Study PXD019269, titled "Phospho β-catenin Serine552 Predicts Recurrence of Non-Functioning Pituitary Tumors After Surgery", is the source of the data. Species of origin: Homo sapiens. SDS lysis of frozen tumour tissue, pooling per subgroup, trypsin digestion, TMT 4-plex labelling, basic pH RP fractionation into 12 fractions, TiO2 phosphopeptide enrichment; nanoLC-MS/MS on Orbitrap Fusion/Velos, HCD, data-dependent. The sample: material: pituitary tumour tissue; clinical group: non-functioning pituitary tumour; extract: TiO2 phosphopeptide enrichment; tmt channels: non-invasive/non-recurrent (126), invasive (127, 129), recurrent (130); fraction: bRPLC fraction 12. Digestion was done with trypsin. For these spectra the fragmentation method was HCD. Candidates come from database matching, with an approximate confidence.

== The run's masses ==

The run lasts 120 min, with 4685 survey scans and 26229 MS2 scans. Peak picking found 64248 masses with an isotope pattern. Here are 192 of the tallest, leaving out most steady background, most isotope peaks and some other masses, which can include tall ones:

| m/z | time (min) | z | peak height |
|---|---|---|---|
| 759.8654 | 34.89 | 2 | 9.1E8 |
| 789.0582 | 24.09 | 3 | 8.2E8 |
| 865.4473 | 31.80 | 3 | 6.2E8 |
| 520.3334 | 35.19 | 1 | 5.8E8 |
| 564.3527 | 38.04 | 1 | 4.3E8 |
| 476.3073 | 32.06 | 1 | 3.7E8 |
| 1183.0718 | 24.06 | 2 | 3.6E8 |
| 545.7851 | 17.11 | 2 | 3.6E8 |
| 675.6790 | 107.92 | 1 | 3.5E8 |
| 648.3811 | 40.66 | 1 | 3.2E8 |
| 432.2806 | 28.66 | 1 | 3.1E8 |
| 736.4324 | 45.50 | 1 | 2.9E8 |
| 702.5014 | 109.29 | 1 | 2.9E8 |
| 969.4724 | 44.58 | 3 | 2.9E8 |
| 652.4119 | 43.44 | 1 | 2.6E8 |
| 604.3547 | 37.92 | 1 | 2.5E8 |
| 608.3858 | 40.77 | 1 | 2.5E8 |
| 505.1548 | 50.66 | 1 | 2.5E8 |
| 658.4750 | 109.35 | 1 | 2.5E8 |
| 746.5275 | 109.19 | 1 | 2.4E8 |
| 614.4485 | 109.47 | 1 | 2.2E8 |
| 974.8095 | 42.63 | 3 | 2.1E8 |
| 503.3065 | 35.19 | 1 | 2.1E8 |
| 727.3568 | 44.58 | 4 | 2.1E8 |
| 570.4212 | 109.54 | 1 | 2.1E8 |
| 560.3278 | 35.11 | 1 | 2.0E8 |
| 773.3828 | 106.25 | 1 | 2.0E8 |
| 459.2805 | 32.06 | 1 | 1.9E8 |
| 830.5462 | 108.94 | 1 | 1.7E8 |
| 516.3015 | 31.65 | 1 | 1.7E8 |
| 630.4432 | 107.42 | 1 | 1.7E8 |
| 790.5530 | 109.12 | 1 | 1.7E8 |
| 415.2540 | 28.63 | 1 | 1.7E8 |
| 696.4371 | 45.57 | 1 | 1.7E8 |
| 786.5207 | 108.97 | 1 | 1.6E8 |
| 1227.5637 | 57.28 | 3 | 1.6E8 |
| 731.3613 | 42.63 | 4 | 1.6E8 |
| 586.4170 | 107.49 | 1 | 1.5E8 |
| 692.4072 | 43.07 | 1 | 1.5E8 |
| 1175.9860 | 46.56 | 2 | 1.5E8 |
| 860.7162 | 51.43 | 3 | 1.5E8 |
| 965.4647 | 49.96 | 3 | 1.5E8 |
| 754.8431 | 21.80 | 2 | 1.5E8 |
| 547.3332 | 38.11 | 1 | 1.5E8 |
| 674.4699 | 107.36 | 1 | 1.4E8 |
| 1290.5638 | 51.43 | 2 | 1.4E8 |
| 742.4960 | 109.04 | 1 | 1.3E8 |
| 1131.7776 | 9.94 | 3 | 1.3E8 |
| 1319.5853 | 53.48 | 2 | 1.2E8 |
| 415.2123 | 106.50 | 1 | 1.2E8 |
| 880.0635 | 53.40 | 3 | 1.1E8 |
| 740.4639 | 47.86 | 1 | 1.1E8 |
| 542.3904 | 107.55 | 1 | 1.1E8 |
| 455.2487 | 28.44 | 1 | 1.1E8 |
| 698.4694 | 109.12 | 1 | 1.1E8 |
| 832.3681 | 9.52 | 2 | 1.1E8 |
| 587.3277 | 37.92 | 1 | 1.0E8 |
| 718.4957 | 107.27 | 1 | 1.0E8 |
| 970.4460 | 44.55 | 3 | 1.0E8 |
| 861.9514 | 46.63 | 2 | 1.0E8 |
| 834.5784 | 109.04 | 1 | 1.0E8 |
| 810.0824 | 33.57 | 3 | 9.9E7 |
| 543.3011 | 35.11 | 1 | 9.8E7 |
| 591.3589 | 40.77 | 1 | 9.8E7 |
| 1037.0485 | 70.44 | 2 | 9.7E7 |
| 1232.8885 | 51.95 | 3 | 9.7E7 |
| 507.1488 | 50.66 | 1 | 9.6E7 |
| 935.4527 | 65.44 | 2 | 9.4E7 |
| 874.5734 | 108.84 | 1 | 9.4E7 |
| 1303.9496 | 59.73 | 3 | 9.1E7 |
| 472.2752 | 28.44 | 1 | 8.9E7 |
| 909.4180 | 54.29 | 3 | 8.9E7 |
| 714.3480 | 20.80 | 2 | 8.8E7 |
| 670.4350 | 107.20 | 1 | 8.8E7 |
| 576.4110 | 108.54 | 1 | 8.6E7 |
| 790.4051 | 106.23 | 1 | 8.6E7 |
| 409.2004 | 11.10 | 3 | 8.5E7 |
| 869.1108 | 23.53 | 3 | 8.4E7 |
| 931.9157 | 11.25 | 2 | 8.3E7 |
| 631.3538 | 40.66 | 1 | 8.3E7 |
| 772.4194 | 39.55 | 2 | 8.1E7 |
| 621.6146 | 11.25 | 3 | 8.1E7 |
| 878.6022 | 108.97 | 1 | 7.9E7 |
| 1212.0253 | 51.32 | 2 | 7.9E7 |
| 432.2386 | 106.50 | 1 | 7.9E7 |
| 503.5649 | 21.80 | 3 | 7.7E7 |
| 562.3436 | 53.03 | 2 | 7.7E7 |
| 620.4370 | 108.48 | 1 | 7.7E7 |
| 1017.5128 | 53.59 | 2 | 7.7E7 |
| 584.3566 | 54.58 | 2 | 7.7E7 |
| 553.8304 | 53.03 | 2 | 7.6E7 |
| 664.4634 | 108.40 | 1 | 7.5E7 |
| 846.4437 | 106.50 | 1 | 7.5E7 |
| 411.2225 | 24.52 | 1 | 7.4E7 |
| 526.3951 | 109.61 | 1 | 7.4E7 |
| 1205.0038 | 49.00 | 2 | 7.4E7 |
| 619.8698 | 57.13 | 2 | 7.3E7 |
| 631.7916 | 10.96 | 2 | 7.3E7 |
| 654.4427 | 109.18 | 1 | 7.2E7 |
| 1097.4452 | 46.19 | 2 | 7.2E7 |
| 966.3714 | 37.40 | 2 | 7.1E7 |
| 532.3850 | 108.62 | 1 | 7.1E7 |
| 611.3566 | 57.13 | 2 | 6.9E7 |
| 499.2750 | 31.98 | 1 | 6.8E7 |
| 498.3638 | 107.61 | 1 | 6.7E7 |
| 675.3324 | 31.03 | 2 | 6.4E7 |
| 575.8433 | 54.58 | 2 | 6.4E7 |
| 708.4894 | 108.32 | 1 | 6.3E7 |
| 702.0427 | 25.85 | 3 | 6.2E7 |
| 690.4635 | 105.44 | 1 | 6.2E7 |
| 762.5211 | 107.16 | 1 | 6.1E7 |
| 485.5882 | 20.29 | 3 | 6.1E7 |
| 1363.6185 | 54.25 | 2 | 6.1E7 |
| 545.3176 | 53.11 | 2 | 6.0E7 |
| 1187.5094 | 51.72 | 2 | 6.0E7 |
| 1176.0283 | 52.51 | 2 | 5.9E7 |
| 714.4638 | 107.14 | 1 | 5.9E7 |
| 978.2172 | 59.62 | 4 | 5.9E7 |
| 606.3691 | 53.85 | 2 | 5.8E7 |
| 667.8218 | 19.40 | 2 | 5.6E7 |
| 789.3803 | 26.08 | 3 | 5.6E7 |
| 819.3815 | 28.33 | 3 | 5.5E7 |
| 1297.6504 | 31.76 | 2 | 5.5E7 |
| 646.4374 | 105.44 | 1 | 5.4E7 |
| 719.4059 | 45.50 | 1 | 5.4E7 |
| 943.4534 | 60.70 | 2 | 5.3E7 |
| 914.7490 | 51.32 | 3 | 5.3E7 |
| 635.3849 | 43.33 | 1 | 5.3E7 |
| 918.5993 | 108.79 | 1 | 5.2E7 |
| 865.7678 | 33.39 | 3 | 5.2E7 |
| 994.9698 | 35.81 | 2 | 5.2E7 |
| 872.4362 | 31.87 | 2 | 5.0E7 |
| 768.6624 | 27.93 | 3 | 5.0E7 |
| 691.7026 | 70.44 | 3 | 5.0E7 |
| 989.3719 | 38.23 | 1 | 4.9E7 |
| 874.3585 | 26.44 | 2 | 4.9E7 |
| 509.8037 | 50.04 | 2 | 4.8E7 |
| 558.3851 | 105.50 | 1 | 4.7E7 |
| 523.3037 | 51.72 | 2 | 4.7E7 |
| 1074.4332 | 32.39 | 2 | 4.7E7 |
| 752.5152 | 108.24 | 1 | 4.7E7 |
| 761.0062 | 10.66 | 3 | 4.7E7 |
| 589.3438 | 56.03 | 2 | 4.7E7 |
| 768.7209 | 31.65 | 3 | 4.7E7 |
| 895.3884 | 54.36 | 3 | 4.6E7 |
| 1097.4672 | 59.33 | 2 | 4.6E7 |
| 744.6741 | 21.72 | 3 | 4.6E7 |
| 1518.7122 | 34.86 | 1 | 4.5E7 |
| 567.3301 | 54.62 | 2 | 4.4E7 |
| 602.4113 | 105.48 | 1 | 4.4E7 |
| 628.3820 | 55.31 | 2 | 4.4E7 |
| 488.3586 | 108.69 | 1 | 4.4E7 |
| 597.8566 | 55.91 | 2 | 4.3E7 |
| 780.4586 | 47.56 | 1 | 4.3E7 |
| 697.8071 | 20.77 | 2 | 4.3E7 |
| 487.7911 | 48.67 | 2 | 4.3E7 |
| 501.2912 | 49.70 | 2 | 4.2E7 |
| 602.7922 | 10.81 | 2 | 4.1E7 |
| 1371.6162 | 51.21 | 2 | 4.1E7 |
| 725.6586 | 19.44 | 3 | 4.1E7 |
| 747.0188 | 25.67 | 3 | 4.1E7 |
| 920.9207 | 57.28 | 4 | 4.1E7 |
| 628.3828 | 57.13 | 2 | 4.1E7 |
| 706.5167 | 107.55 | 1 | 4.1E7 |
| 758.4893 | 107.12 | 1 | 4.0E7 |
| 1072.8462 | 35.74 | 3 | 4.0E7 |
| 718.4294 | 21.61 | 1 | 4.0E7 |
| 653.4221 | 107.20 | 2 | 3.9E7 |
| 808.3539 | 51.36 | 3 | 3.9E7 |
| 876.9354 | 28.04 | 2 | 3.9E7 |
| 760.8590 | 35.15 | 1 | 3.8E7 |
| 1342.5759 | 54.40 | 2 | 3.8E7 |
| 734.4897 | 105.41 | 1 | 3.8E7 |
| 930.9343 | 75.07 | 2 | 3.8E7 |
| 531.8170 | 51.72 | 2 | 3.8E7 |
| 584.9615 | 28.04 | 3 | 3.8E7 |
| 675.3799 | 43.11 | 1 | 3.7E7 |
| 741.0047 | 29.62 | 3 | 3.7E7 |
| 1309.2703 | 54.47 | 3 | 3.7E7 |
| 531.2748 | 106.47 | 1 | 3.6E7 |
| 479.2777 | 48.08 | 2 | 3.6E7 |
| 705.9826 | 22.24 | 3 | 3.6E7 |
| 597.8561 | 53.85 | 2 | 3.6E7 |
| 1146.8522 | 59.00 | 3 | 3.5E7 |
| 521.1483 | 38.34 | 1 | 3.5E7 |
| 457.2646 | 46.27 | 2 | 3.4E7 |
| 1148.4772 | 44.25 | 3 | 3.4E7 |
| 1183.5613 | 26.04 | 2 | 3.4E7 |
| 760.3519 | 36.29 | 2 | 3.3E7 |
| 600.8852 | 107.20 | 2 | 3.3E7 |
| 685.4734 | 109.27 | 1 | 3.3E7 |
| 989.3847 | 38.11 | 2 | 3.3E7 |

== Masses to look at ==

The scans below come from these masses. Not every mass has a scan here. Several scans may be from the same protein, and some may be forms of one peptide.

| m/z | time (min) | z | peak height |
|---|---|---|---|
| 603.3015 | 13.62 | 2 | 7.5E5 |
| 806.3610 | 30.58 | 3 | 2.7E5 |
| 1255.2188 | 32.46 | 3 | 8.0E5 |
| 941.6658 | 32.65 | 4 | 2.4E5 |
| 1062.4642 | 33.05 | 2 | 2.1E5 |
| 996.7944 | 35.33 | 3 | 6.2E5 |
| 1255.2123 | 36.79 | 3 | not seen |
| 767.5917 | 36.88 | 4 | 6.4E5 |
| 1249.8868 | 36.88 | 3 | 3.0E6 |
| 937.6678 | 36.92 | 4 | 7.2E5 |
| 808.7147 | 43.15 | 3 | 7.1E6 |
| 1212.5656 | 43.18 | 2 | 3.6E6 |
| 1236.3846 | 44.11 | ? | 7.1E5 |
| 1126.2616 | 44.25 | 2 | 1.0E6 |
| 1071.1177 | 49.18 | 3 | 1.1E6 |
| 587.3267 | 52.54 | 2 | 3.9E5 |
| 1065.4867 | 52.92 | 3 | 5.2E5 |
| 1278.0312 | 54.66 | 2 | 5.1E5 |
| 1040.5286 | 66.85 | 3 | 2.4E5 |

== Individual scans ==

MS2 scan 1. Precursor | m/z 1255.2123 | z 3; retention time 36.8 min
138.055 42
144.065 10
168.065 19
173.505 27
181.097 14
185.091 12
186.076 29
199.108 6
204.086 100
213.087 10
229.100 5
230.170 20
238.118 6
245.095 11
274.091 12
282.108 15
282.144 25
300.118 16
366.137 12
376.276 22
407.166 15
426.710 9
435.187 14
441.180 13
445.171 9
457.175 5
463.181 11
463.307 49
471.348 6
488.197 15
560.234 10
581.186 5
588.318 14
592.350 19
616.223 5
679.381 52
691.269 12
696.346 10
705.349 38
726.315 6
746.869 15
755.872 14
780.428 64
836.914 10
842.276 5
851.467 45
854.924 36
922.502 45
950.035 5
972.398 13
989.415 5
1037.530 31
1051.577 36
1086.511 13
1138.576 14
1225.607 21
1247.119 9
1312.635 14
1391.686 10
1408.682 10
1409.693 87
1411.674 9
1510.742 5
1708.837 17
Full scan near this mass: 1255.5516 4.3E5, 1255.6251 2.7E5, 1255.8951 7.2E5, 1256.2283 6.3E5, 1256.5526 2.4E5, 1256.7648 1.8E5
Assignment: SNDSTEQNLSDGTPM(ox)PDSYPTTPSSTDAATSESK(tmt), about even, 60%; else SNDSTEQNLSDGTP(ox)MPDSYPTTPSSTDAATSESK(tmt), less likely, 15%; else SNDSTEQNLSDGTPMP(ox)DSYPTTPSSTDAATSESK(tmt), less likely, 15%
The site of the modification is ambiguous.
Source protein: E3 ubiquitin-protein ligase HUWE1 (HUWE1, Q7Z6Z7)
Peak identities, assuming the first:
138.055 42 ?
144.065 10 ?
168.065 19 ?
173.505 27 ?
181.097 14 int. TP-H2O
185.091 12 int. PS
186.076 29 ?
199.108 6 int. TP
204.086 100 ?
213.087 10 int. PD
229.100 5 ?
230.170 20 whole tag
238.118 6 ?
245.095 11 int. PM(ox)
274.091 12 ?
282.108 15 int. PDS-H2O
282.144 25 ?
300.118 16 int. PDS
366.137 12 ?
376.276 22 y1
407.166 15 ?
426.710 9 ?
435.187 14 ?
441.180 13 ?
445.171 9 ?
457.175 5 int. PM(ox)PD
463.181 11 int. PDSY
463.307 49 y2
471.348 6 ?
488.197 15 int. PSSTD
560.234 10 int. PDSYP
581.186 5 ?
588.318 14 ?
592.350 19 y3
616.223 5 b6-H2O
679.381 52 y4
691.269 12 ?
696.346 10 y12-H2O 2+
705.349 38 y12 2+
726.315 6 ?
746.869 15 y13-H2O 2+
755.872 14 y13 2+
780.428 64 y5
836.914 10 ?
842.276 5 ?
851.467 45 y6
854.924 36 y15 2+
922.502 45 y7
950.035 5 ?
972.398 13 ?
989.415 5 b9
1037.530 31 y8
1051.577 36 ?
1086.511 13 ?
1138.576 14 y9
1225.607 21 y10
1247.119 9 ?
1312.635 14 y11
1391.686 10 y12-H2O
1408.682 10 ?
1409.693 87 y12
1411.674 9 ?
1510.742 5 y13
1708.837 17 y15

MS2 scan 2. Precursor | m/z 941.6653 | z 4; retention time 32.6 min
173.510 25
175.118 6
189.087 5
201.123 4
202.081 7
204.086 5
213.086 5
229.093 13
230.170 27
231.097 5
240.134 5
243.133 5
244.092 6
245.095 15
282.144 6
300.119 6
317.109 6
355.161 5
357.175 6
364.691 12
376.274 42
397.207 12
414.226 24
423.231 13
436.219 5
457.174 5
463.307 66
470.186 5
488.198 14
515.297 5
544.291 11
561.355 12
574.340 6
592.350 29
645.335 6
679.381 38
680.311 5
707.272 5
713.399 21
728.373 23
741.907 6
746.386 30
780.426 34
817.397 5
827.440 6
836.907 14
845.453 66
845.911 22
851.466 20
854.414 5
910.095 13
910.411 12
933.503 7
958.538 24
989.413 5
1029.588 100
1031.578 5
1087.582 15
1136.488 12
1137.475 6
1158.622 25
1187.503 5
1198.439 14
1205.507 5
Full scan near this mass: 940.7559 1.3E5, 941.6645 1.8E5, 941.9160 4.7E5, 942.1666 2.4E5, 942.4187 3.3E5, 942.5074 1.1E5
Assignment: SNDSTEQNLSDGTPM(ox)PDSYPTTPSSTDAATSESK(tmt), about even, 40%; else SNDSTEQNLSDGTPMPDSYPTTP(ox)SSTDAATSESK(tmt), less likely, 10%; else SNDSTEQNLSDGTP(ox)MPDSYPTTPSSTDAATSESK(tmt), less likely, 10%; else SNDSTEQNLSDGTPMP(ox)DSYPTTPSSTDAATSESK(tmt), less likely, 10%
The site of the modification is ambiguous.
Source protein: E3 ubiquitin-protein ligase HUWE1 (HUWE1, Q7Z6Z7), if the peptide is right
Peak identities, assuming the first:
173.510 25 ?
175.118 6 ?
189.087 5 ?
201.123 4 ?
202.081 7 b2
204.086 5 ?
213.086 5 ?
229.093 13 ?
230.170 27 whole tag
231.097 5 ?
240.134 5 ?
243.133 5 ?
244.092 6 ?
245.095 15 ?
282.144 6 ?
300.119 6 int. PDS
317.109 6 b3
355.161 5 ?
357.175 6 ?
364.691 12 ?
376.274 42 y1
397.207 12 int. PTTP
414.226 24 ?
423.231 13 ?
436.219 5 ?
457.174 5 int. PM(ox)PD
463.307 66 y2
470.186 5 ?
488.198 14 int. PSSTD
515.297 5 ?
544.291 11 ?
561.355 12 ?
574.340 6 y3-H2O
592.350 29 y3
645.335 6 ?
679.381 38 y4
680.311 5 ?
707.272 5 int. PM(ox)PDSY
713.399 21 ?
728.373 23 ?
741.907 6 ?
746.386 30 ?
780.426 34 y5
817.397 5 ?
827.440 6 ?
836.907 14 ?
845.453 66 ?
845.911 22 y15-H2O 2+
851.466 20 y6
854.414 5 ?
910.095 13 ?
910.411 12 ?
933.503 7 ?
958.538 24 ?
989.413 5 b9
1029.588 100 ?
1031.578 5 ?
1087.582 15 ?
1136.488 12 ?
1137.475 6 ?
1158.622 25 ?
1187.503 5 ?
1198.439 14 ?
1205.507 5 ?

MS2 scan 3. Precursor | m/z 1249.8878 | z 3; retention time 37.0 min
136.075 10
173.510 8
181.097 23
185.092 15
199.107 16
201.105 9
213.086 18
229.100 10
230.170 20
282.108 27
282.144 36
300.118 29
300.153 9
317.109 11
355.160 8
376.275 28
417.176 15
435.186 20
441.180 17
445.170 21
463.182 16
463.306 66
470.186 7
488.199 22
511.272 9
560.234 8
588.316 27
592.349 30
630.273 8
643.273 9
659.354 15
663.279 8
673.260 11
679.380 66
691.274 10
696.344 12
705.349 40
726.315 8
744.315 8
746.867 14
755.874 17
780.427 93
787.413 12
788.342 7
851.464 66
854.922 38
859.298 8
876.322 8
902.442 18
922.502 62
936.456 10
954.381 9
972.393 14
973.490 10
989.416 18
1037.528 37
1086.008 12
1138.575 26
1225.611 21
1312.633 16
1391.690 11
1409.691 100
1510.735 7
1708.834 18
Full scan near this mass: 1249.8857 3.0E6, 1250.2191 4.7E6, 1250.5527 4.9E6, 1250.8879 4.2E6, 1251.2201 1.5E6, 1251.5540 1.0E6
Assignment: SNDSTEQNLSDGTPMPDSYPTTPSSTDAATSESK(tmt), almost certain, 99%
Source protein: E3 ubiquitin-protein ligase HUWE1 (HUWE1, Q7Z6Z7)
Peak identities:
136.075 10 imm. Y
173.510 8 ?
181.097 23 int. TP-H2O
185.092 15 int. PS
199.107 16 int. TP
201.105 9 int. PM-CO
213.086 18 int. PD
229.100 10 int. PM
230.170 20 whole tag
282.108 27 int. PDS-H2O
282.144 36 int. PTT-H2O
300.118 29 int. PDS
300.153 9 int. PTT
317.109 11 b3
355.160 8 ?
376.275 28 y1
417.176 15 ?
435.186 20 ?
441.180 17 int. PMPD
445.170 21 ?
463.182 16 int. PDSY
463.306 66 y2
470.186 7 ?
488.199 22 int. PSSTD
511.272 9 ?
560.234 8 int. PDSYP
588.316 27 ?
592.349 30 y3
630.273 8 ?
643.273 9 ?
659.354 15 ?
663.279 8 ?
673.260 11 ?
679.380 66 y4
691.274 10 int. PMPDSY
696.344 12 y12-H2O 2+
705.349 40 y12 2+
726.315 8 ?
744.315 8 ?
746.867 14 y13-H2O 2+
755.874 17 y13 2+
780.427 93 y5
787.413 12 ?
788.342 7 ?
851.464 66 y6
854.922 38 y15 2+
859.298 8 b8-NH3
876.322 8 b8
902.442 18 ?
922.502 62 y7
936.456 10 y16 2+
954.381 9 ?
972.393 14 b9-NH3
973.490 10 ?
989.416 18 b9
1037.528 37 y8
1086.008 12 y19 2+
1138.575 26 y9
1225.611 21 y10
1312.633 16 y11
1391.690 11 y12-H2O
1409.691 100 y12
1510.735 7 y13
1708.834 18 y15

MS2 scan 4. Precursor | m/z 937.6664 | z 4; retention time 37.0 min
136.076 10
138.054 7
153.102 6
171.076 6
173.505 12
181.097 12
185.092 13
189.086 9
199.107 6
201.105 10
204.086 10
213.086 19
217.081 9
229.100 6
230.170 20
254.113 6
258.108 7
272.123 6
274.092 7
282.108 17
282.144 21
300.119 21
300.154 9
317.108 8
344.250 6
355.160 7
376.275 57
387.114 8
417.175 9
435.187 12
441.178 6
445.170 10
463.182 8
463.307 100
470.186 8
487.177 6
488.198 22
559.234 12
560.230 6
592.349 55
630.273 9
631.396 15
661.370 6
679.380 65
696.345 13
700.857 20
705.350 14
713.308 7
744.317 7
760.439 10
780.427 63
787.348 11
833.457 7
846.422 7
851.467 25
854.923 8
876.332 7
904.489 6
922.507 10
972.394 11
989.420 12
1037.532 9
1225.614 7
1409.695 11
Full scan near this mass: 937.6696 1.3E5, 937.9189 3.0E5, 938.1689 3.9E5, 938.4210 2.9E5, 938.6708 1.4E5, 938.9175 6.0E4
The same neutral mass as scan 3, at another charge and at about the same time. The peaks in common include scan 3's y5, y6, y7, y8, y10, y12, y12 2+ and y15 2+.
Assignment: SNDSTEQNLSDGTPMPDSYPTTPSSTDAATSESK(tmt), highly likely, 90%
Source protein: E3 ubiquitin-protein ligase HUWE1 (HUWE1, Q7Z6Z7)
Peak identities:
136.076 10 imm. Y
138.054 7 ?
153.102 6 ?
171.076 6 int. ST-H2O
173.505 12 ?
181.097 12 int. TP-H2O
185.092 13 int. PS
189.086 9 int. ST
199.107 6 int. TP
201.105 10 int. PM-CO
204.086 10 ?
213.086 19 int. PD
217.081 9 int. TD
229.100 6 int. PM
230.170 20 whole tag
254.113 6 int. PSS-H2O
258.108 7 int. EQ
272.123 6 int. PSS
274.092 7 ?
282.108 17 int. PDS-H2O
282.144 21 int. PTT-H2O
300.119 21 int. PDS
300.154 9 int. PTT
317.108 8 b3
344.250 6 ?
355.160 7 ?
376.275 57 y1
387.114 8 b4-NH3
417.175 9 ?
435.187 12 ?
441.178 6 int. PMPD
445.170 10 ?
463.182 8 int. PDSY
463.307 100 y2
470.186 8 ?
487.177 6 b5-H2O
488.198 22 int. PSSTD
559.234 12 int. PSSTDA
560.230 6 int. PDSYP
592.349 55 y3
630.273 9 ?
631.396 15 ?
661.370 6 y4-H2O
679.380 65 y4
696.345 13 y12-H2O 2+
700.857 20 ?
705.350 14 y12 2+
713.308 7 ?
744.317 7 ?
760.439 10 ?
780.427 63 y5
787.348 11 ?
833.457 7 y6-H2O
846.422 7 ?
851.467 25 y6
854.923 8 y15 2+
876.332 7 b8
904.489 6 y7-H2O
922.507 10 y7
972.394 11 b9-NH3
989.420 12 b9
1037.532 9 y8
1225.614 7 y10
1409.695 11 y12

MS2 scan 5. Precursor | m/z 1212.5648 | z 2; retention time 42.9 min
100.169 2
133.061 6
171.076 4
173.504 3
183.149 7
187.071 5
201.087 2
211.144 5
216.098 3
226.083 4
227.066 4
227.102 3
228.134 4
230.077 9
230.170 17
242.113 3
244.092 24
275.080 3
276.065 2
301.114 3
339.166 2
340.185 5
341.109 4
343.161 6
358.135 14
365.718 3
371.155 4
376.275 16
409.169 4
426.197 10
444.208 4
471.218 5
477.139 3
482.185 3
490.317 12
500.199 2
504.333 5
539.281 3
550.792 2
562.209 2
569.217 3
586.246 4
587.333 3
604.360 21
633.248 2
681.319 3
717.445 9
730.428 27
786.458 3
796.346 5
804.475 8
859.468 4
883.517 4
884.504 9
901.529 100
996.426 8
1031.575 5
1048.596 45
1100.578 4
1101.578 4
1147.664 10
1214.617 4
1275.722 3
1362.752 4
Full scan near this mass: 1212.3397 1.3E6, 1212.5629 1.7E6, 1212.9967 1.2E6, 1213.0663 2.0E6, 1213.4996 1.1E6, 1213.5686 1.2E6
Assignment: NENLDC(cam)NSDSQVFPSLNNK(tmt), almost certain, 99%
Source protein: Transmembrane protein 87B (TMEM87B, Q96K49)
Peak identities:
100.169 2 ?
133.061 6 ?
171.076 4 ?
173.504 3 ?
183.149 7 ?
187.071 5 ?
201.087 2 ?
211.144 5 ?
216.098 3 a2
226.083 4 b2-H2O
227.066 4 b2-NH3
227.102 3 ?
228.134 4 int. NL
230.077 9 ?
230.170 17 whole tag
242.113 3 ?
244.092 24 b2
275.080 3 int. C(cam)N
276.065 2 int. DC(cam)
301.114 3 ?
339.166 2 ?
340.185 5 ?
341.109 4 b3-NH3
343.161 6 int. NLD
358.135 14 b3
365.718 3 ?
371.155 4 ?
376.275 16 y1
409.169 4 ?
426.197 10 ?
444.208 4 ?
471.218 5 b4
477.139 3 int. DC(cam)NS
482.185 3 ?
490.317 12 y2
500.199 2 ?
504.333 5 ?
539.281 3 ?
550.792 2 ?
562.209 2 ?
569.217 3 b5-NH3
586.246 4 b5
587.333 3 y3-NH3
604.360 21 y3
633.248 2 ?
681.319 3 ?
717.445 9 y4
730.428 27 ?
786.458 3 y5-H2O
796.346 5 ?
804.475 8 y5
859.468 4 ?
883.517 4 y6-H2O
884.504 9 y6-NH3
901.529 100 y6
996.426 8 ?
1031.575 5 y7-NH3
1048.596 45 y7
1100.578 4 ?
1101.578 4 ?
1147.664 10 y8
1214.617 4 ?
1275.722 3 y9
1362.752 4 y10

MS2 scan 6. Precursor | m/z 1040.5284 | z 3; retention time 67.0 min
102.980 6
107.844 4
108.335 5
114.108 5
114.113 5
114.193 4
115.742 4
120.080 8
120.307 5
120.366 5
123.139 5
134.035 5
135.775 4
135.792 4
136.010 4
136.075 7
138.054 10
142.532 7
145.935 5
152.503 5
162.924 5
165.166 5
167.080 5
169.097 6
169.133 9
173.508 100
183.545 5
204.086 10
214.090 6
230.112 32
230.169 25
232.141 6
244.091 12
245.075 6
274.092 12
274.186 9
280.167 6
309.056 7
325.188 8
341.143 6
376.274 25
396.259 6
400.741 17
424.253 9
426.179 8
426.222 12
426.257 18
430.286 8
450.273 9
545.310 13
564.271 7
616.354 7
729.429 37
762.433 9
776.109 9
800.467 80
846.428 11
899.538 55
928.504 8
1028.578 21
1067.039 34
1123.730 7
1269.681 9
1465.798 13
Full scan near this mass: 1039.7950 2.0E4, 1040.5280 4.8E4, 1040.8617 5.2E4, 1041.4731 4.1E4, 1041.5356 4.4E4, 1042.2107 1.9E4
Assignment: (tmt)-LSDALAVEDDQVAPVPLNVVETSSS(ph)VR, less likely, 30%; else (tmt)-LSDALAVEDDQVAPVPLNVVETS(ph)SSVR, less likely, 25%; else (tmt)-LSDALAVEDDQVAPVPLNVVET(ph)SSSVR, less likely, 20%; else (tmt)-LSDALAVEDDQVAPVPLNVVETSS(ph)SVR, less likely, 15%
The site of the modification is ambiguous.
Source protein: Kinectin (KTN1, Q86UP2)
Peak identities, assuming the first:
102.980 6 ?
107.844 4 ?
108.335 5 ?
114.108 5 ?
114.113 5 ?
114.193 4 ?
115.742 4 ?
120.080 8 ?
120.307 5 ?
120.366 5 ?
123.139 5 ?
134.035 5 ?
135.775 4 ?
135.792 4 ?
136.010 4 ?
136.075 7 ?
138.054 10 ?
142.532 7 ?
145.935 5 ?
152.503 5 ?
162.924 5 ?
165.166 5 ?
167.080 5 ?
169.097 6 ?
169.133 9 ?
173.508 100 ?
183.545 5 ?
204.086 10 ?
214.090 6 ?
230.112 32 ?
230.169 25 whole tag
232.141 6 ?
244.091 12 ?
245.075 6 ?
274.092 12 ?
274.186 9 y2
280.167 6 ?
309.056 7 ?
325.188 8 int. PLN
341.143 6 ?
376.274 25 ?
396.259 6 ?
400.741 17 ?
424.253 9 int. VPLN
426.179 8 ?
426.222 12 ?
426.257 18 ?
430.286 8 b2
450.273 9 ?
545.310 13 b3
564.271 7 ?
616.354 7 b4
729.429 37 b5
762.433 9 ?
776.109 9 ?
800.467 80 b6
846.428 11 y8-H3PO4
899.538 55 b7
928.504 8 ?
1028.578 21 b8
1067.039 34 ?
1123.730 7 ?
1269.681 9 y12-H3PO4
1465.798 13 y14-H3PO4

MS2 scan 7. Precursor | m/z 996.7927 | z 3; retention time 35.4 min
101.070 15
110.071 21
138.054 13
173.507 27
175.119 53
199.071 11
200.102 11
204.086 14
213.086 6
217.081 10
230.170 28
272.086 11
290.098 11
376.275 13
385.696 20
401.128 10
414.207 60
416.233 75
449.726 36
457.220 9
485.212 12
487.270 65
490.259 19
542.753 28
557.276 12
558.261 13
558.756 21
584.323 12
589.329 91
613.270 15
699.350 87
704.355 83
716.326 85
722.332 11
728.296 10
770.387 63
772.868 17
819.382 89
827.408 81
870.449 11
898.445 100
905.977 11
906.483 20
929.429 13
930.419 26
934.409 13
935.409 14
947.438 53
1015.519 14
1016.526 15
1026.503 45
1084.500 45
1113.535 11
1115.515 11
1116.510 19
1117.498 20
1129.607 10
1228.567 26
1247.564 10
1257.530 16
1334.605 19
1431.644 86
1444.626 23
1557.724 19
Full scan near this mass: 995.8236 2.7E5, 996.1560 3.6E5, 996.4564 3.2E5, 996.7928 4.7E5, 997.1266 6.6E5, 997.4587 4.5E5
Assignment: (tmt)-ADAPDAGAQSDSELPSYHQN(deam)DVSLDR, almost certain, 99%
Source protein: Golgi-specific brefeldin A-resistance guanine nucleotide exchange factor 1 (GBF1, Q92538)
Peak identities:
101.070 15 imm. Q
110.071 21 imm. H
138.054 13 ?
173.507 27 ?
175.119 53 y1
199.071 11 int. SE-H2O
200.102 11 int. AQ
204.086 14 ?
213.086 6 int. PD
217.081 10 int. SE
230.170 28 whole tag
272.086 11 int. SDS-H2O
290.098 11 int. SDS
376.275 13 ?
385.696 20 ?
401.128 10 ?
414.207 60 ?
416.233 75 b2
449.726 36 ?
457.220 9 ?
485.212 12 int. PSYH
487.270 65 b3
490.259 19 y4
542.753 28 y9 2+
557.276 12 ?
558.261 13 ?
558.756 21 ?
584.323 12 b4
589.329 91 y5
613.270 15 int. PSYHQ
699.350 87 b5
704.355 83 y6
716.326 85 y12 2+
722.332 11 ?
728.296 10 int. PSYHQN(deam)
770.387 63 b6
772.868 17 y13 2+
819.382 89 y7
827.408 81 b7
870.449 11 a8
898.445 100 b8
905.977 11 ?
906.483 20 ?
929.429 13 y8-H2O
930.419 26 y8-NH3
934.409 13 ?
935.409 14 ?
947.438 53 y8
1015.519 14 ?
1016.526 15 ?
1026.503 45 b9
1084.500 45 y9
1113.535 11 b10
1115.515 11 ?
1116.510 19 ?
1117.498 20 ?
1129.607 10 ?
1228.567 26 b11
1247.564 10 y10
1257.530 16 ?
1334.605 19 y11
1431.644 86 y12
1444.626 23 b13
1557.724 19 b14

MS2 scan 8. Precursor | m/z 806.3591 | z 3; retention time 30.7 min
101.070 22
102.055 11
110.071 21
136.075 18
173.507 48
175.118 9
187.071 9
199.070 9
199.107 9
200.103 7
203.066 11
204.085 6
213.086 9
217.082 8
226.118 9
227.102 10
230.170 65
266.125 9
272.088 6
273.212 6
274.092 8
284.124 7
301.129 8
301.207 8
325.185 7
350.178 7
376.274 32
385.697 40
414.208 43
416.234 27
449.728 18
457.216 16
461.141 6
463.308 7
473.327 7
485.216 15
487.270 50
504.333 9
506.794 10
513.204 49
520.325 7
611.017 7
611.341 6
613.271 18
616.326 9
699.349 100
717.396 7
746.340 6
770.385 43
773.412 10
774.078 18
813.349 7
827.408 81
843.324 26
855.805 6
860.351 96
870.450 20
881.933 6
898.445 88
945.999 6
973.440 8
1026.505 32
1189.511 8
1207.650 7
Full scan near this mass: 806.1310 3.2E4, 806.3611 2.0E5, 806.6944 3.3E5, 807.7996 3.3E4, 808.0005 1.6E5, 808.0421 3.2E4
Against scan 7, this peptide measures about 571.30 Da lighter. Recurring here: scan 7's b2, b3, b5, b6, b7, b8 and b9. Shifted by that mass: that scan's y9 to 513.204 (y4 here), y12 to 860.351 (y7 here).
Assignment: (tmt)-ADAPDAGAQSDSELPSYHQND, almost certain, 99%
Source protein: Golgi-specific brefeldin A-resistance guanine nucleotide exchange factor 1 (GBF1, Q92538)
Peak identities:
101.070 22 imm. Q
102.055 11 imm. E
110.071 21 imm. H
136.075 18 imm. Y
173.507 48 ?
175.118 9 ?
187.071 9 int. DA
199.070 9 int. SE-H2O
199.107 9 ?
200.103 7 int. AQ
203.066 11 int. SD
204.085 6 ?
213.086 9 int. PD
217.082 8 int. SE
226.118 9 ?
227.102 10 ?
230.170 65 whole tag
266.125 9 int. HQ
272.088 6 ?
273.212 6 a1
274.092 8 ?
284.124 7 int. DAP
301.129 8 int. YH
301.207 8 b1
325.185 7 ?
350.178 7 ?
376.274 32 ?
385.697 40 ?
414.208 43 ?
416.234 27 b2
449.728 18 ?
457.216 16 ?
461.141 6 ?
463.308 7 ?
473.327 7 ?
485.216 15 int. PSYH
487.270 50 b3
504.333 9 ?
506.794 10 ?
513.204 49 y4
520.325 7 ?
611.017 7 ?
611.341 6 ?
613.271 18 int. PSYHQ
616.326 9 ?
699.349 100 b5
717.396 7 ?
746.340 6 ?
770.385 43 b6
773.412 10 ?
774.078 18 ?
813.349 7 ?
827.408 81 b7
843.324 26 y7-NH3
855.805 6 ?
860.351 96 y7
870.450 20 a8
881.933 6 ?
898.445 88 b8
945.999 6 ?
973.440 8 y8
1026.505 32 b9
1189.511 8 y10
1207.650 7 ?

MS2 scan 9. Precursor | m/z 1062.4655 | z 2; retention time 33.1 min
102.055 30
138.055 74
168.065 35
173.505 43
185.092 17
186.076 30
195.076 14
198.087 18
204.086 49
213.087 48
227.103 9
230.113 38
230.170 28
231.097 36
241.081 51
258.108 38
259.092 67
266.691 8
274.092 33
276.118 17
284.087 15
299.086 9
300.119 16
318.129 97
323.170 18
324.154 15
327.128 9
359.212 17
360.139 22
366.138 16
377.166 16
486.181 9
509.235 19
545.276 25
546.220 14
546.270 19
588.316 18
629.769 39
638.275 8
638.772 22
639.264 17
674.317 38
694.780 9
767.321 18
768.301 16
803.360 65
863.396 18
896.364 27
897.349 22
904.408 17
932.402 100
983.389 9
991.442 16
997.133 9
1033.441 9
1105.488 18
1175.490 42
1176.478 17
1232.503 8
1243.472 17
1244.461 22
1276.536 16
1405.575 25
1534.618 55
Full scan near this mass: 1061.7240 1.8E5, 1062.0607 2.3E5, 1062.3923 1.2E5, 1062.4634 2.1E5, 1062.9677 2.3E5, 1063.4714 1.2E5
Assignment: (tmt)-SNDSTEQNLSDGTPMPDS, more likely than not, 65%
Source protein: E3 ubiquitin-protein ligase HUWE1 (HUWE1, Q7Z6Z7), if the peptide is right
Peak identities:
102.055 30 imm. E
138.055 74 ?
168.065 35 ?
173.505 43 ?
185.092 17 ?
186.076 30 ?
195.076 14 ?
198.087 18 ?
204.086 49 ?
213.087 48 ?
227.103 9 ?
230.113 38 ?
230.170 28 whole tag
231.097 36 ?
241.081 51 ?
258.108 38 ?
259.092 67 ?
266.691 8 ?
274.092 33 ?
276.118 17 ?
284.087 15 ?
299.086 9 ?
300.119 16 y3-H2O
318.129 97 y3
323.170 18 ?
324.154 15 ?
327.128 9 ?
359.212 17 ?
360.139 22 ?
366.138 16 ?
377.166 16 ?
486.181 9 ?
509.235 19 ?
545.276 25 ?
546.220 14 y5
546.270 19 b3
588.316 18 ?
629.769 39 ?
638.275 8 ?
638.772 22 ?
639.264 17 ?
674.317 38 ?
694.780 9 ?
767.321 18 ?
768.301 16 ?
803.360 65 ?
863.396 18 b6
896.364 27 ?
897.349 22 ?
904.408 17 ?
932.402 100 ?
983.389 9 ?
991.442 16 b7
997.133 9 ?
1033.441 9 ?
1105.488 18 b8
1175.490 42 ?
1176.478 17 ?
1232.503 8 ?
1243.472 17 ?
1244.461 22 ?
1276.536 16 ?
1405.575 25 ?
1534.618 55 ?

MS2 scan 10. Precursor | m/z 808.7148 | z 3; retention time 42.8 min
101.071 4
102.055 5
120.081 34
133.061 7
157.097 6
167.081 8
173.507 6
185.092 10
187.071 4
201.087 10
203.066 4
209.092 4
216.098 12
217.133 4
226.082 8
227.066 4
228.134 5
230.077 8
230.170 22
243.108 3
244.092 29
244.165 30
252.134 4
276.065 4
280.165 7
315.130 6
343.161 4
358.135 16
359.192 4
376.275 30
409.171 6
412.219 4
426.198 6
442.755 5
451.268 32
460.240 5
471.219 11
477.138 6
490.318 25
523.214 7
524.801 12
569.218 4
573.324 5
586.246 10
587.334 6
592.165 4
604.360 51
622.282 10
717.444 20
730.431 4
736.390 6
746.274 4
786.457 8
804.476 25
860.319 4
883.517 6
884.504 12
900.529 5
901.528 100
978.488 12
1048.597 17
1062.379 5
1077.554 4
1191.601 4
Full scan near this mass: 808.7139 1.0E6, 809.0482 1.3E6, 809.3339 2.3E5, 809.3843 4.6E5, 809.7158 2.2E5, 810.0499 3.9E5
The same neutral mass as scan 5, at another charge and at about the same time. The peaks in common include that scan's b5, y1, y2, y3, y4, y5, y6 and y7.
Assignment: NENLDC(cam)NSDSQVFPSLNNK(tmt), almost certain, 99%
Source protein: Transmembrane protein 87B (TMEM87B, Q96K49)
Peak identities:
101.071 4 imm. Q
102.055 5 imm. E
120.081 34 imm. F
133.061 7 ?
157.097 6 int. PS-CO
167.081 8 int. PS-H2O
173.507 6 ?
185.092 10 int. PS
187.071 4 ?
201.087 10 ?
203.066 4 int. SD
209.092 4 ?
216.098 12 a2
217.133 4 ?
226.082 8 b2-H2O
227.066 4 b2-NH3
228.134 5 int. NL
230.077 8 ?
230.170 22 whole tag
243.108 3 ?
244.092 29 b2
244.165 30 ?
252.134 4 ?
276.065 4 int. DC(cam)
280.165 7 ?
315.130 6 ?
343.161 4 int. NLD
358.135 16 b3
359.192 4 ?
376.275 30 y1
409.171 6 ?
412.219 4 int. PSLN
426.198 6 ?
442.755 5 y6-NH3 2+
451.268 32 y6 2+
460.240 5 ?
471.219 11 b4
477.138 6 int. DC(cam)NS
490.318 25 y2
523.214 7 ?
524.801 12 y7 2+
569.218 4 b5-NH3
573.324 5 ?
586.246 10 b5
587.334 6 y3-NH3
592.165 4 ?
604.360 51 y3
622.282 10 ?
717.444 20 y4
730.431 4 ?
736.390 6 ?
746.274 4 b6
786.457 8 ?
804.476 25 y5
860.319 4 b7
883.517 6 y6-H2O
884.504 12 y6-NH3
900.529 5 ?
901.528 100 y6
978.488 12 ?
1048.597 17 y7
1062.379 5 b9
1077.554 4 ?
1191.601 4 ?

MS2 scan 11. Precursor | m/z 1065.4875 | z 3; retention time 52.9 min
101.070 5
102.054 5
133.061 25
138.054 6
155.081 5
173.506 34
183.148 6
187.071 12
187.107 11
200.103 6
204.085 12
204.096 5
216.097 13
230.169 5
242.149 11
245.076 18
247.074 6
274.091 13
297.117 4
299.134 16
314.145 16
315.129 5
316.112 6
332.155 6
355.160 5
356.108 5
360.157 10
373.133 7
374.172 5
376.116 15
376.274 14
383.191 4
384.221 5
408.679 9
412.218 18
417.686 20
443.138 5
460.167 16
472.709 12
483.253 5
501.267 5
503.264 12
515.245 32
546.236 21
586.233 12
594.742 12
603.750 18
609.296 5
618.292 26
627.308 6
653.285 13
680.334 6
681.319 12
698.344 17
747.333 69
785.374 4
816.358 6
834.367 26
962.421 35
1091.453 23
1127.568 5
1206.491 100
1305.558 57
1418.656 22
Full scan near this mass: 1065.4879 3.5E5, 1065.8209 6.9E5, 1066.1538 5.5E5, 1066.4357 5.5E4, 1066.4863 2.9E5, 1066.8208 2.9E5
Assignment: (tmt)-SGEDESQEDVLMDEAPSNLSQASTLQAN, highly likely, 90%
Source protein: E3 ubiquitin-protein ligase HUWE1 (HUWE1, Q7Z6Z7)
Peak identities:
101.070 5 imm. Q
102.054 5 imm. E
133.061 25 y1
138.054 6 ?
155.081 5 ?
173.506 34 ?
183.148 6 ?
187.071 12 y2-NH3
187.107 11 ?
200.103 6 int. QA
204.085 12 ?
204.096 5 y2
216.097 13 int. SQ
230.169 5 whole tag
242.149 11 int. LQ
245.076 18 int. ED
247.074 6 int. MD
274.091 13 ?
297.117 4 ?
299.134 16 int. PSN
314.145 16 y3-H2O
315.129 5 y3-NH3
316.112 6 int. DEA
332.155 6 y3
355.160 5 ?
356.108 5 ?
360.157 10 int. LMD
373.133 7 int. QED
374.172 5 ?
376.116 15 int. MDE
376.274 14 ?
383.191 4 ?
384.221 5 ?
408.679 9 ?
412.218 18 int. PSNL
417.686 20 ?
443.138 5 ?
460.167 16 int. DESQ
472.709 12 ?
483.253 5 ?
501.267 5 ?
503.264 12 b3
515.245 32 ?
546.236 21 ?
586.233 12 ?
594.742 12 ?
603.750 18 ?
609.296 5 ?
618.292 26 b4
627.308 6 int. PSNLSQ
653.285 13 ?
680.334 6 ?
681.319 12 ?
698.344 17 ?
747.333 69 b5
785.374 4 ?
816.358 6 b6-H2O
834.367 26 b6
962.421 35 b7
1091.453 23 ?
1127.568 5 ?
1206.491 100 b9
1305.558 57 b10
1418.656 22 ?

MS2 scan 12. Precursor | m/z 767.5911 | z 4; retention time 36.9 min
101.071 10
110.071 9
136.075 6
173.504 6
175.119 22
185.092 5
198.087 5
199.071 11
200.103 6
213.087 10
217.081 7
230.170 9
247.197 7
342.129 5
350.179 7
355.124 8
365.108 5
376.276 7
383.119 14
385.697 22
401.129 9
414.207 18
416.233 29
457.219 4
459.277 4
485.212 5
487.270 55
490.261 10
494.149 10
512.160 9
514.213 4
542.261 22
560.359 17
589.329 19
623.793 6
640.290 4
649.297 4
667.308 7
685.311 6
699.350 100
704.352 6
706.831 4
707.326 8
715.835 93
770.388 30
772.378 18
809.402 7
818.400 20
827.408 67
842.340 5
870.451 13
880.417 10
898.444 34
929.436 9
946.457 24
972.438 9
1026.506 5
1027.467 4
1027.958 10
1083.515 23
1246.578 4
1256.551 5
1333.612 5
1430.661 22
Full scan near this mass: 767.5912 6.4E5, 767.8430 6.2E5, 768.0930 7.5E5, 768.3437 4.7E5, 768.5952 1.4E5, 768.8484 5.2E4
Compared with scan 7, the neutral mass is about 78.98 Da heavier. Shared peaks include that scan's b6, b7, b8, b9, y1, y4, y5 and y6.
Assignment: (tmt)-ADAPDAGAQS(ph)DSELPSYHQNDVSLDR, more likely than not, 80%; else (tmt)-ADAPDAGAQSDS(ph)ELPSYHQNDVSLDR, less likely, 20%
The site of the modification is ambiguous.
Source protein: Golgi-specific brefeldin A-resistance guanine nucleotide exchange factor 1 (GBF1, Q92538)
Peak identities, assuming the first:
101.071 10 imm. Q
110.071 9 imm. H
136.075 6 imm. Y
173.504 6 ?
175.119 22 y1
185.092 5 int. PS
198.087 5 ?
199.071 11 int. SE-H2O
200.103 6 int. AQ
213.087 10 int. PD
217.081 7 int. SE
230.170 9 whole tag
247.197 7 ?
342.129 5 ?
350.179 7 ?
355.124 8 ?
365.108 5 ?
376.276 7 ?
383.119 14 ?
385.697 22 ?
401.129 9 ?
414.207 18 ?
416.233 29 b2
457.219 4 ?
459.277 4 a3
485.212 5 int. PSYH
487.270 55 b3
490.261 10 y4
494.149 10 ?
512.160 9 ?
514.213 4 ?
542.261 22 y9 2+
560.359 17 ?
589.329 19 y5
623.793 6 y10 2+
640.290 4 ?
649.297 4 ?
667.308 7 y11 2+
685.311 6 ?
699.350 100 b5
704.352 6 y6
706.831 4 y12-H2O 2+
707.326 8 y12-NH3 2+
715.835 93 y12 2+
770.388 30 b6
772.378 18 y13 2+
809.402 7 b7-H2O
818.400 20 y7
827.408 67 b7
842.340 5 ?
870.451 13 a8
880.417 10 y15 2+
898.444 34 b8
929.436 9 y8-NH3
946.457 24 y8
972.438 9 y17-H3PO4 2+
1026.506 5 b9
1027.467 4 ?
1027.958 10 ?
1083.515 23 y9
1246.578 4 y10
1256.551 5 ?
1333.612 5 y11
1430.661 22 y12

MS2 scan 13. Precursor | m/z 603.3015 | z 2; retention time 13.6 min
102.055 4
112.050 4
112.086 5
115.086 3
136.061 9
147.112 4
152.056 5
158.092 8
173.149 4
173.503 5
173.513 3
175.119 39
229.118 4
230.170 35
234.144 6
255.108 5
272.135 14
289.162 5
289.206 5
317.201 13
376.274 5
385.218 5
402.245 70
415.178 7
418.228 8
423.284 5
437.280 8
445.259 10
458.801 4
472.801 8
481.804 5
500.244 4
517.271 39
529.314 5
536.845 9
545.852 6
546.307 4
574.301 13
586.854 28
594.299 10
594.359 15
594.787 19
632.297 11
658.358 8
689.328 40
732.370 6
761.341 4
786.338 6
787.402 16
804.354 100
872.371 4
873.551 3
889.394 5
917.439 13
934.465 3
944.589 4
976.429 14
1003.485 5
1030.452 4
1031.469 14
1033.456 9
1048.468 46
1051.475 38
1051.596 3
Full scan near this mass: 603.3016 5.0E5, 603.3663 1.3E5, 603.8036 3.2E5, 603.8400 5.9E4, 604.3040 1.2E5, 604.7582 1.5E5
Assignment: (tmt)-SQEDDLNR, almost certain, 99%
Source protein: Epidermal growth factor receptor substrate 15-like 1 (EPS15L1, Q9UBC2)
Peak identities:
102.055 4 imm. E
112.050 4 ?
112.086 5 imm. R-NH3
115.086 3 ?
136.061 9 ?
147.112 4 ?
152.056 5 ?
158.092 8 y1-NH3
173.149 4 ?
173.503 5 ?
173.513 3 ?
175.119 39 y1
229.118 4 int. DL
230.170 35 whole tag
234.144 6 ?
255.108 5 ?
272.135 14 y2-NH3
289.162 5 y2
289.206 5 a1
317.201 13 b1
376.274 5 ?
385.218 5 y3-NH3
402.245 70 y3
415.178 7 ?
418.228 8 ?
423.284 5 ?
437.280 8 ?
445.259 10 b2
458.801 4 ?
472.801 8 ?
481.804 5 ?
500.244 4 y4-NH3
517.271 39 y4
529.314 5 ?
536.845 9 ?
545.852 6 ?
546.307 4 a3
574.301 13 b3
586.854 28 ?
594.299 10 parent-H2O 2+
594.359 15 ?
594.787 19 parent-NH3 2+
632.297 11 y5
658.358 8 ?
689.328 40 b4
732.370 6 ?
761.341 4 y6
786.338 6 b5-H2O
787.402 16 ?
804.354 100 b5
872.371 4 y7-NH3
873.551 3 ?
889.394 5 y7
917.439 13 b6
934.465 3 ?
944.589 4 ?
976.429 14 ?
1003.485 5 ?
1030.452 4 ?
1031.469 14 ?
1033.456 9 ?
1048.468 46 ?
1051.475 38 ?
1051.596 3 ?

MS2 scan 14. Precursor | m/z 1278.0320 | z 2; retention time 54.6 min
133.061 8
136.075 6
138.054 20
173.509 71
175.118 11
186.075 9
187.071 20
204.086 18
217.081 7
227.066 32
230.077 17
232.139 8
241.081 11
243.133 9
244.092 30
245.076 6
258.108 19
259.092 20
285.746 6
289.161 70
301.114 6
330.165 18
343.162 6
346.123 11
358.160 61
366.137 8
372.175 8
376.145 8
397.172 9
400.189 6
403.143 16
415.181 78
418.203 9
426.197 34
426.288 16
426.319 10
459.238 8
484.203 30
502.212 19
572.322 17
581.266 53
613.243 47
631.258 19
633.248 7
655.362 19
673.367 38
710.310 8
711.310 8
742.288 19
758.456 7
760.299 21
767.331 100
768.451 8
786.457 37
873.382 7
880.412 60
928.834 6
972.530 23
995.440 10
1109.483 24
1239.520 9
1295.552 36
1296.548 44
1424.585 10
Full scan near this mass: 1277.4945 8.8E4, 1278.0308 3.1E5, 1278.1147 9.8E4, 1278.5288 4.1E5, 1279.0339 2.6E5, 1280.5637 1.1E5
Assignment: (ac)-SDLGSEELEEEGENDIGEYEGGR, almost certain, 99%
Source protein: Radial spoke head 1 homolog (RSPH1, Q8WYR4)
Peak identities:
133.061 8 ?
136.075 6 imm. Y
138.054 20 ?
173.509 71 ?
175.118 11 y1
186.075 9 ?
187.071 20 int. EG
204.086 18 ?
217.081 7 a2
227.066 32 b2-H2O
230.077 17 int. ND
232.139 8 y2
241.081 11 int. EE-H2O
243.133 9 int. EL
244.092 30 int. EN
245.076 6 b2
258.108 19 ?
259.092 20 int. EE
285.746 6 ?
289.161 70 y3
301.114 6 int. GEN
330.165 18 a3
343.162 6 int. NDI
346.123 11 int. SEE
358.160 61 b3
366.137 8 ?
372.175 8 int. EEL
376.145 8 ?
397.172 9 b4-H2O
400.189 6 y4-H2O
403.143 16 int. GSEE
415.181 78 b4
418.203 9 y4
426.197 34 ?
426.288 16 ?
426.319 10 ?
459.238 8 ?
484.203 30 b5-H2O
502.212 19 b5
572.322 17 ?
581.266 53 y5
613.243 47 b6-H2O
631.258 19 b6
633.248 7 ?
655.362 19 ?
673.367 38 ?
710.310 8 y6
711.310 8 ?
742.288 19 b7-H2O
758.456 7 ?
760.299 21 b7
767.331 100 y7
768.451 8 ?
786.457 37 ?
873.382 7 b8
880.412 60 y8
928.834 6 ?
972.530 23 ?
995.440 10 y9
1109.483 24 y10
1239.520 9 ?
1295.552 36 y12
1296.548 44 y12 M+1
1424.585 10 y13

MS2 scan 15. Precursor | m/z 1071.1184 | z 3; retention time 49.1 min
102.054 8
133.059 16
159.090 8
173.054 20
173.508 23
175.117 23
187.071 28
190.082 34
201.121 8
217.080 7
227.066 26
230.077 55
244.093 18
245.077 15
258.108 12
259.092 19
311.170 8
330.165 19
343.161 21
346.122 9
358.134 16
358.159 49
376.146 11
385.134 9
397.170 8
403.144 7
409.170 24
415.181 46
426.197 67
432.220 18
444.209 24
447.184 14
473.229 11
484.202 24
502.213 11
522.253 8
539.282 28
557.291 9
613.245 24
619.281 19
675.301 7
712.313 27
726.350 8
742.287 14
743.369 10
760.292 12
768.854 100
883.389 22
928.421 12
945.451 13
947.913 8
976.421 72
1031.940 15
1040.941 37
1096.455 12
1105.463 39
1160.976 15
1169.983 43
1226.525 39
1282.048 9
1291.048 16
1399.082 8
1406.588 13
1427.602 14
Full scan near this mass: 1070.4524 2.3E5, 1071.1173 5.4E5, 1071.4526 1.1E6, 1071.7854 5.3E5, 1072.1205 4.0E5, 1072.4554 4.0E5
Relative to scan 14, this peptide measures about 656.28 Da heavier. Shared peaks include scan 14's b2, b3, b4, b5, b7 and y1. Moved by the same mass: scan 14's y3 to 945.451 (y9 here).
Assignment: (ac)-SDLGSEELEEEGENDIGEYEGGRNEAGER, almost certain, 99%
Source protein: Radial spoke head 1 homolog (RSPH1, Q8WYR4)
Peak identities:
102.054 8 a1
133.059 16 ?
159.090 8 ?
173.054 20 ?
173.508 23 ?
175.117 23 y1
187.071 28 int. EG
190.082 34 ?
201.121 8 ?
217.080 7 a2
227.066 26 b2-H2O
230.077 55 int. ND
244.093 18 int. EN
245.077 15 b2
258.108 12 int. EAG
259.092 19 int. EE
311.170 8 ?
330.165 19 a3
343.161 21 int. NDI
346.122 9 int. SEE
358.134 16 ?
358.159 49 b3
376.146 11 ?
385.134 9 ?
397.170 8 b4-H2O
403.144 7 int. GSEE
409.170 24 ?
415.181 46 b4
426.197 67 ?
432.220 18 y4
444.209 24 ?
447.184 14 ?
473.229 11 y9 2+
484.202 24 b5-H2O
502.213 11 b5
522.253 8 ?
539.282 28 ?
557.291 9 ?
613.245 24 b6-H2O
619.281 19 y11 2+
675.301 7 y6
712.313 27 y13 2+
726.350 8 ?
742.287 14 b7-H2O
743.369 10 ?
760.292 12 b7
768.854 100 y14 2+
883.389 22 y16 2+
928.421 12 y9-NH3
945.451 13 y9
947.913 8 y17 2+
976.421 72 y18 2+
1031.940 15 y19-H2O 2+
1040.941 37 y19 2+
1096.455 12 y20-H2O 2+
1105.463 39 y20 2+
1160.976 15 y21-H2O 2+
1169.983 43 y21 2+
1226.525 39 y22 2+
1282.048 9 y23-H2O 2+
1291.048 16 y23 2+
1399.082 8 y25 2+
1406.588 13 y13-NH3
1427.602 14 y26 2+

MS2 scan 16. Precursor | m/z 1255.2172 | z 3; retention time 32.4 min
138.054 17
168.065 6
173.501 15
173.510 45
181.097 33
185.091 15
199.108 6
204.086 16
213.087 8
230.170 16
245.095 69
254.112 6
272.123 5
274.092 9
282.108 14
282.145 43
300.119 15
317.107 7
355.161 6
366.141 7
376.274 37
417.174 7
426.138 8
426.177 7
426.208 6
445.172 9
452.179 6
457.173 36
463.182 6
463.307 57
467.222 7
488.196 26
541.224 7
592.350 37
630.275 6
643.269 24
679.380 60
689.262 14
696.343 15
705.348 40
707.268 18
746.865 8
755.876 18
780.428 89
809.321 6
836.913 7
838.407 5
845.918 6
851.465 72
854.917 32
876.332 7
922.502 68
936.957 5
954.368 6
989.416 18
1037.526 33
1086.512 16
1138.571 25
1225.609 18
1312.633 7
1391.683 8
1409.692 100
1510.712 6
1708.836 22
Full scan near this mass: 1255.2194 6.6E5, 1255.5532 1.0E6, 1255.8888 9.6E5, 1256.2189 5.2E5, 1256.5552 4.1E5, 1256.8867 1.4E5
Compared with scan 3, the neutral mass is about 15.99 Da heavier. The peaks in common include that scan's y9, y10, y11, y12, y12 2+, y13 2+, y15 and y15 2+.
Assignment: SNDSTEQNLSDGTPM(ox)PDSYPTTPSSTDAATSESK(tmt), more likely than not, 65%; else SNDSTEQNLSDGTP(ox)MPDSYPTTPSSTDAATSESK(tmt), less likely, 15%; else SNDSTEQNLSDGTPMP(ox)DSYPTTPSSTDAATSESK(tmt), less likely, 15%
The site of the modification is ambiguous.
Source protein: E3 ubiquitin-protein ligase HUWE1 (HUWE1, Q7Z6Z7)
Peak identities, assuming the first:
138.054 17 ?
168.065 6 ?
173.501 15 ?
173.510 45 ?
181.097 33 int. TP-H2O
185.091 15 int. PS
199.108 6 int. TP
204.086 16 ?
213.087 8 int. PD
230.170 16 whole tag
245.095 69 int. PM(ox)
254.112 6 int. PSS-H2O
272.123 5 int. PSS
274.092 9 ?
282.108 14 int. PDS-H2O
282.145 43 ?
300.119 15 int. PDS
317.107 7 b3
355.161 6 ?
366.141 7 ?
376.274 37 y1
417.174 7 ?
426.138 8 ?
426.177 7 ?
426.208 6 ?
445.172 9 ?
452.179 6 ?
457.173 36 int. PM(ox)PD
463.182 6 int. PDSY
463.307 57 y2
467.222 7 ?
488.196 26 int. PSSTD
541.224 7 ?
592.350 37 y3
630.275 6 ?
643.269 24 ?
679.380 60 y4
689.262 14 ?
696.343 15 y12-H2O 2+
705.348 40 y12 2+
707.268 18 int. PM(ox)PDSY
746.865 8 y13-H2O 2+
755.876 18 y13 2+
780.428 89 y5
809.321 6 ?
836.913 7 ?
838.407 5 ?
845.918 6 y15-H2O 2+
851.465 72 y6
854.917 32 y15 2+
876.332 7 b8
922.502 68 y7
936.957 5 ?
954.368 6 ?
989.416 18 b9
1037.526 33 y8
1086.512 16 ?
1138.571 25 y9
1225.609 18 y10
1312.633 7 y11
1391.683 8 y12-H2O
1409.692 100 y12
1510.712 6 ?
1708.836 22 y15

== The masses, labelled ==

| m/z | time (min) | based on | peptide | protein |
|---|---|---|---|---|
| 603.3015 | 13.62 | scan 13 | (tmt)-SQEDDLNR | EPS15L1 |
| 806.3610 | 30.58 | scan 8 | (tmt)-ADAPDAGAQSDSELPSYHQND | GBF1 |
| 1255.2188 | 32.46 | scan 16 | SNDSTEQNLSDGTPM(ox)PDSYPTTPSSTDAATSESK(tmt) (site uncertain) | HUWE1 |
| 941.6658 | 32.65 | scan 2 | SNDSTEQNLSDGTPM(ox)PDSYPTTPSSTDAATSESK(tmt) (only a guess) | HUWE1, if the peptide is right |
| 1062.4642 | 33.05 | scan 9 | (tmt)-SNDSTEQNLSDGTPMPDS (uncertain) | HUWE1, if the peptide is right |
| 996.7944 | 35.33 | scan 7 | (tmt)-ADAPDAGAQSDSELPSYHQN(deam)DVSLDR | GBF1 |
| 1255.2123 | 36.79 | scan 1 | SNDSTEQNLSDGTPM(ox)PDSYPTTPSSTDAATSESK(tmt) (site uncertain) | HUWE1 |
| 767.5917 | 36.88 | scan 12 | (tmt)-ADAPDAGAQS(ph)DSELPSYHQNDVSLDR (site uncertain) | GBF1 |
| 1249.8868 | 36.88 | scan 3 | SNDSTEQNLSDGTPMPDSYPTTPSSTDAATSESK(tmt) | HUWE1 |
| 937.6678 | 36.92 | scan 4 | SNDSTEQNLSDGTPMPDSYPTTPSSTDAATSESK(tmt) | HUWE1 |
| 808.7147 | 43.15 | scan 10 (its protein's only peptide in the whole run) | NENLDC(cam)NSDSQVFPSLNNK(tmt) | TMEM87B (rests on one peptide) |
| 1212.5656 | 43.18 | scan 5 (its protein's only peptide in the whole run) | NENLDC(cam)NSDSQVFPSLNNK(tmt) | TMEM87B (rests on one peptide) |
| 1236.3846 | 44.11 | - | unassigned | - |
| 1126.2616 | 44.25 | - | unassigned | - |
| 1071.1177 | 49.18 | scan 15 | (ac)-SDLGSEELEEEGENDIGEYEGGRNEAGER | RSPH1 |
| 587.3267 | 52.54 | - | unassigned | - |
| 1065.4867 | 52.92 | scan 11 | (tmt)-SGEDESQEDVLMDEAPSNLSQASTLQAN | HUWE1 |
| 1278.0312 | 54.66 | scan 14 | (ac)-SDLGSEELEEEGENDIGEYEGGR | RSPH1 |
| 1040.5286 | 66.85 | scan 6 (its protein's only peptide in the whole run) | (tmt)-LSDALAVEDDQVAPVPLNVVETSSS(ph)VR (site uncertain) | KTN1 (rests on one peptide) |

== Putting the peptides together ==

- Scans 1, 3, 4, 11 and 16: 2 peptides of E3 ubiquitin-protein ligase HUWE1 (HUWE1, Q7Z6Z7). These scans cover residues 2372-2399 and 2726-2759 of its 4374 residues. Scans 2 and 9 may belong here too.
- Scans 7, 8 and 12: 2 peptides of Golgi-specific brefeldin A-resistance guanine nucleotide exchange factor 1 (GBF1, Q92538). These scans cover residues 1290-1315 of its 1860 residues.
- Scans 14 and 15: 2 peptides of Radial spoke head 1 homolog (RSPH1, Q8WYR4). These scans cover residues 2-30 of its 309 residues.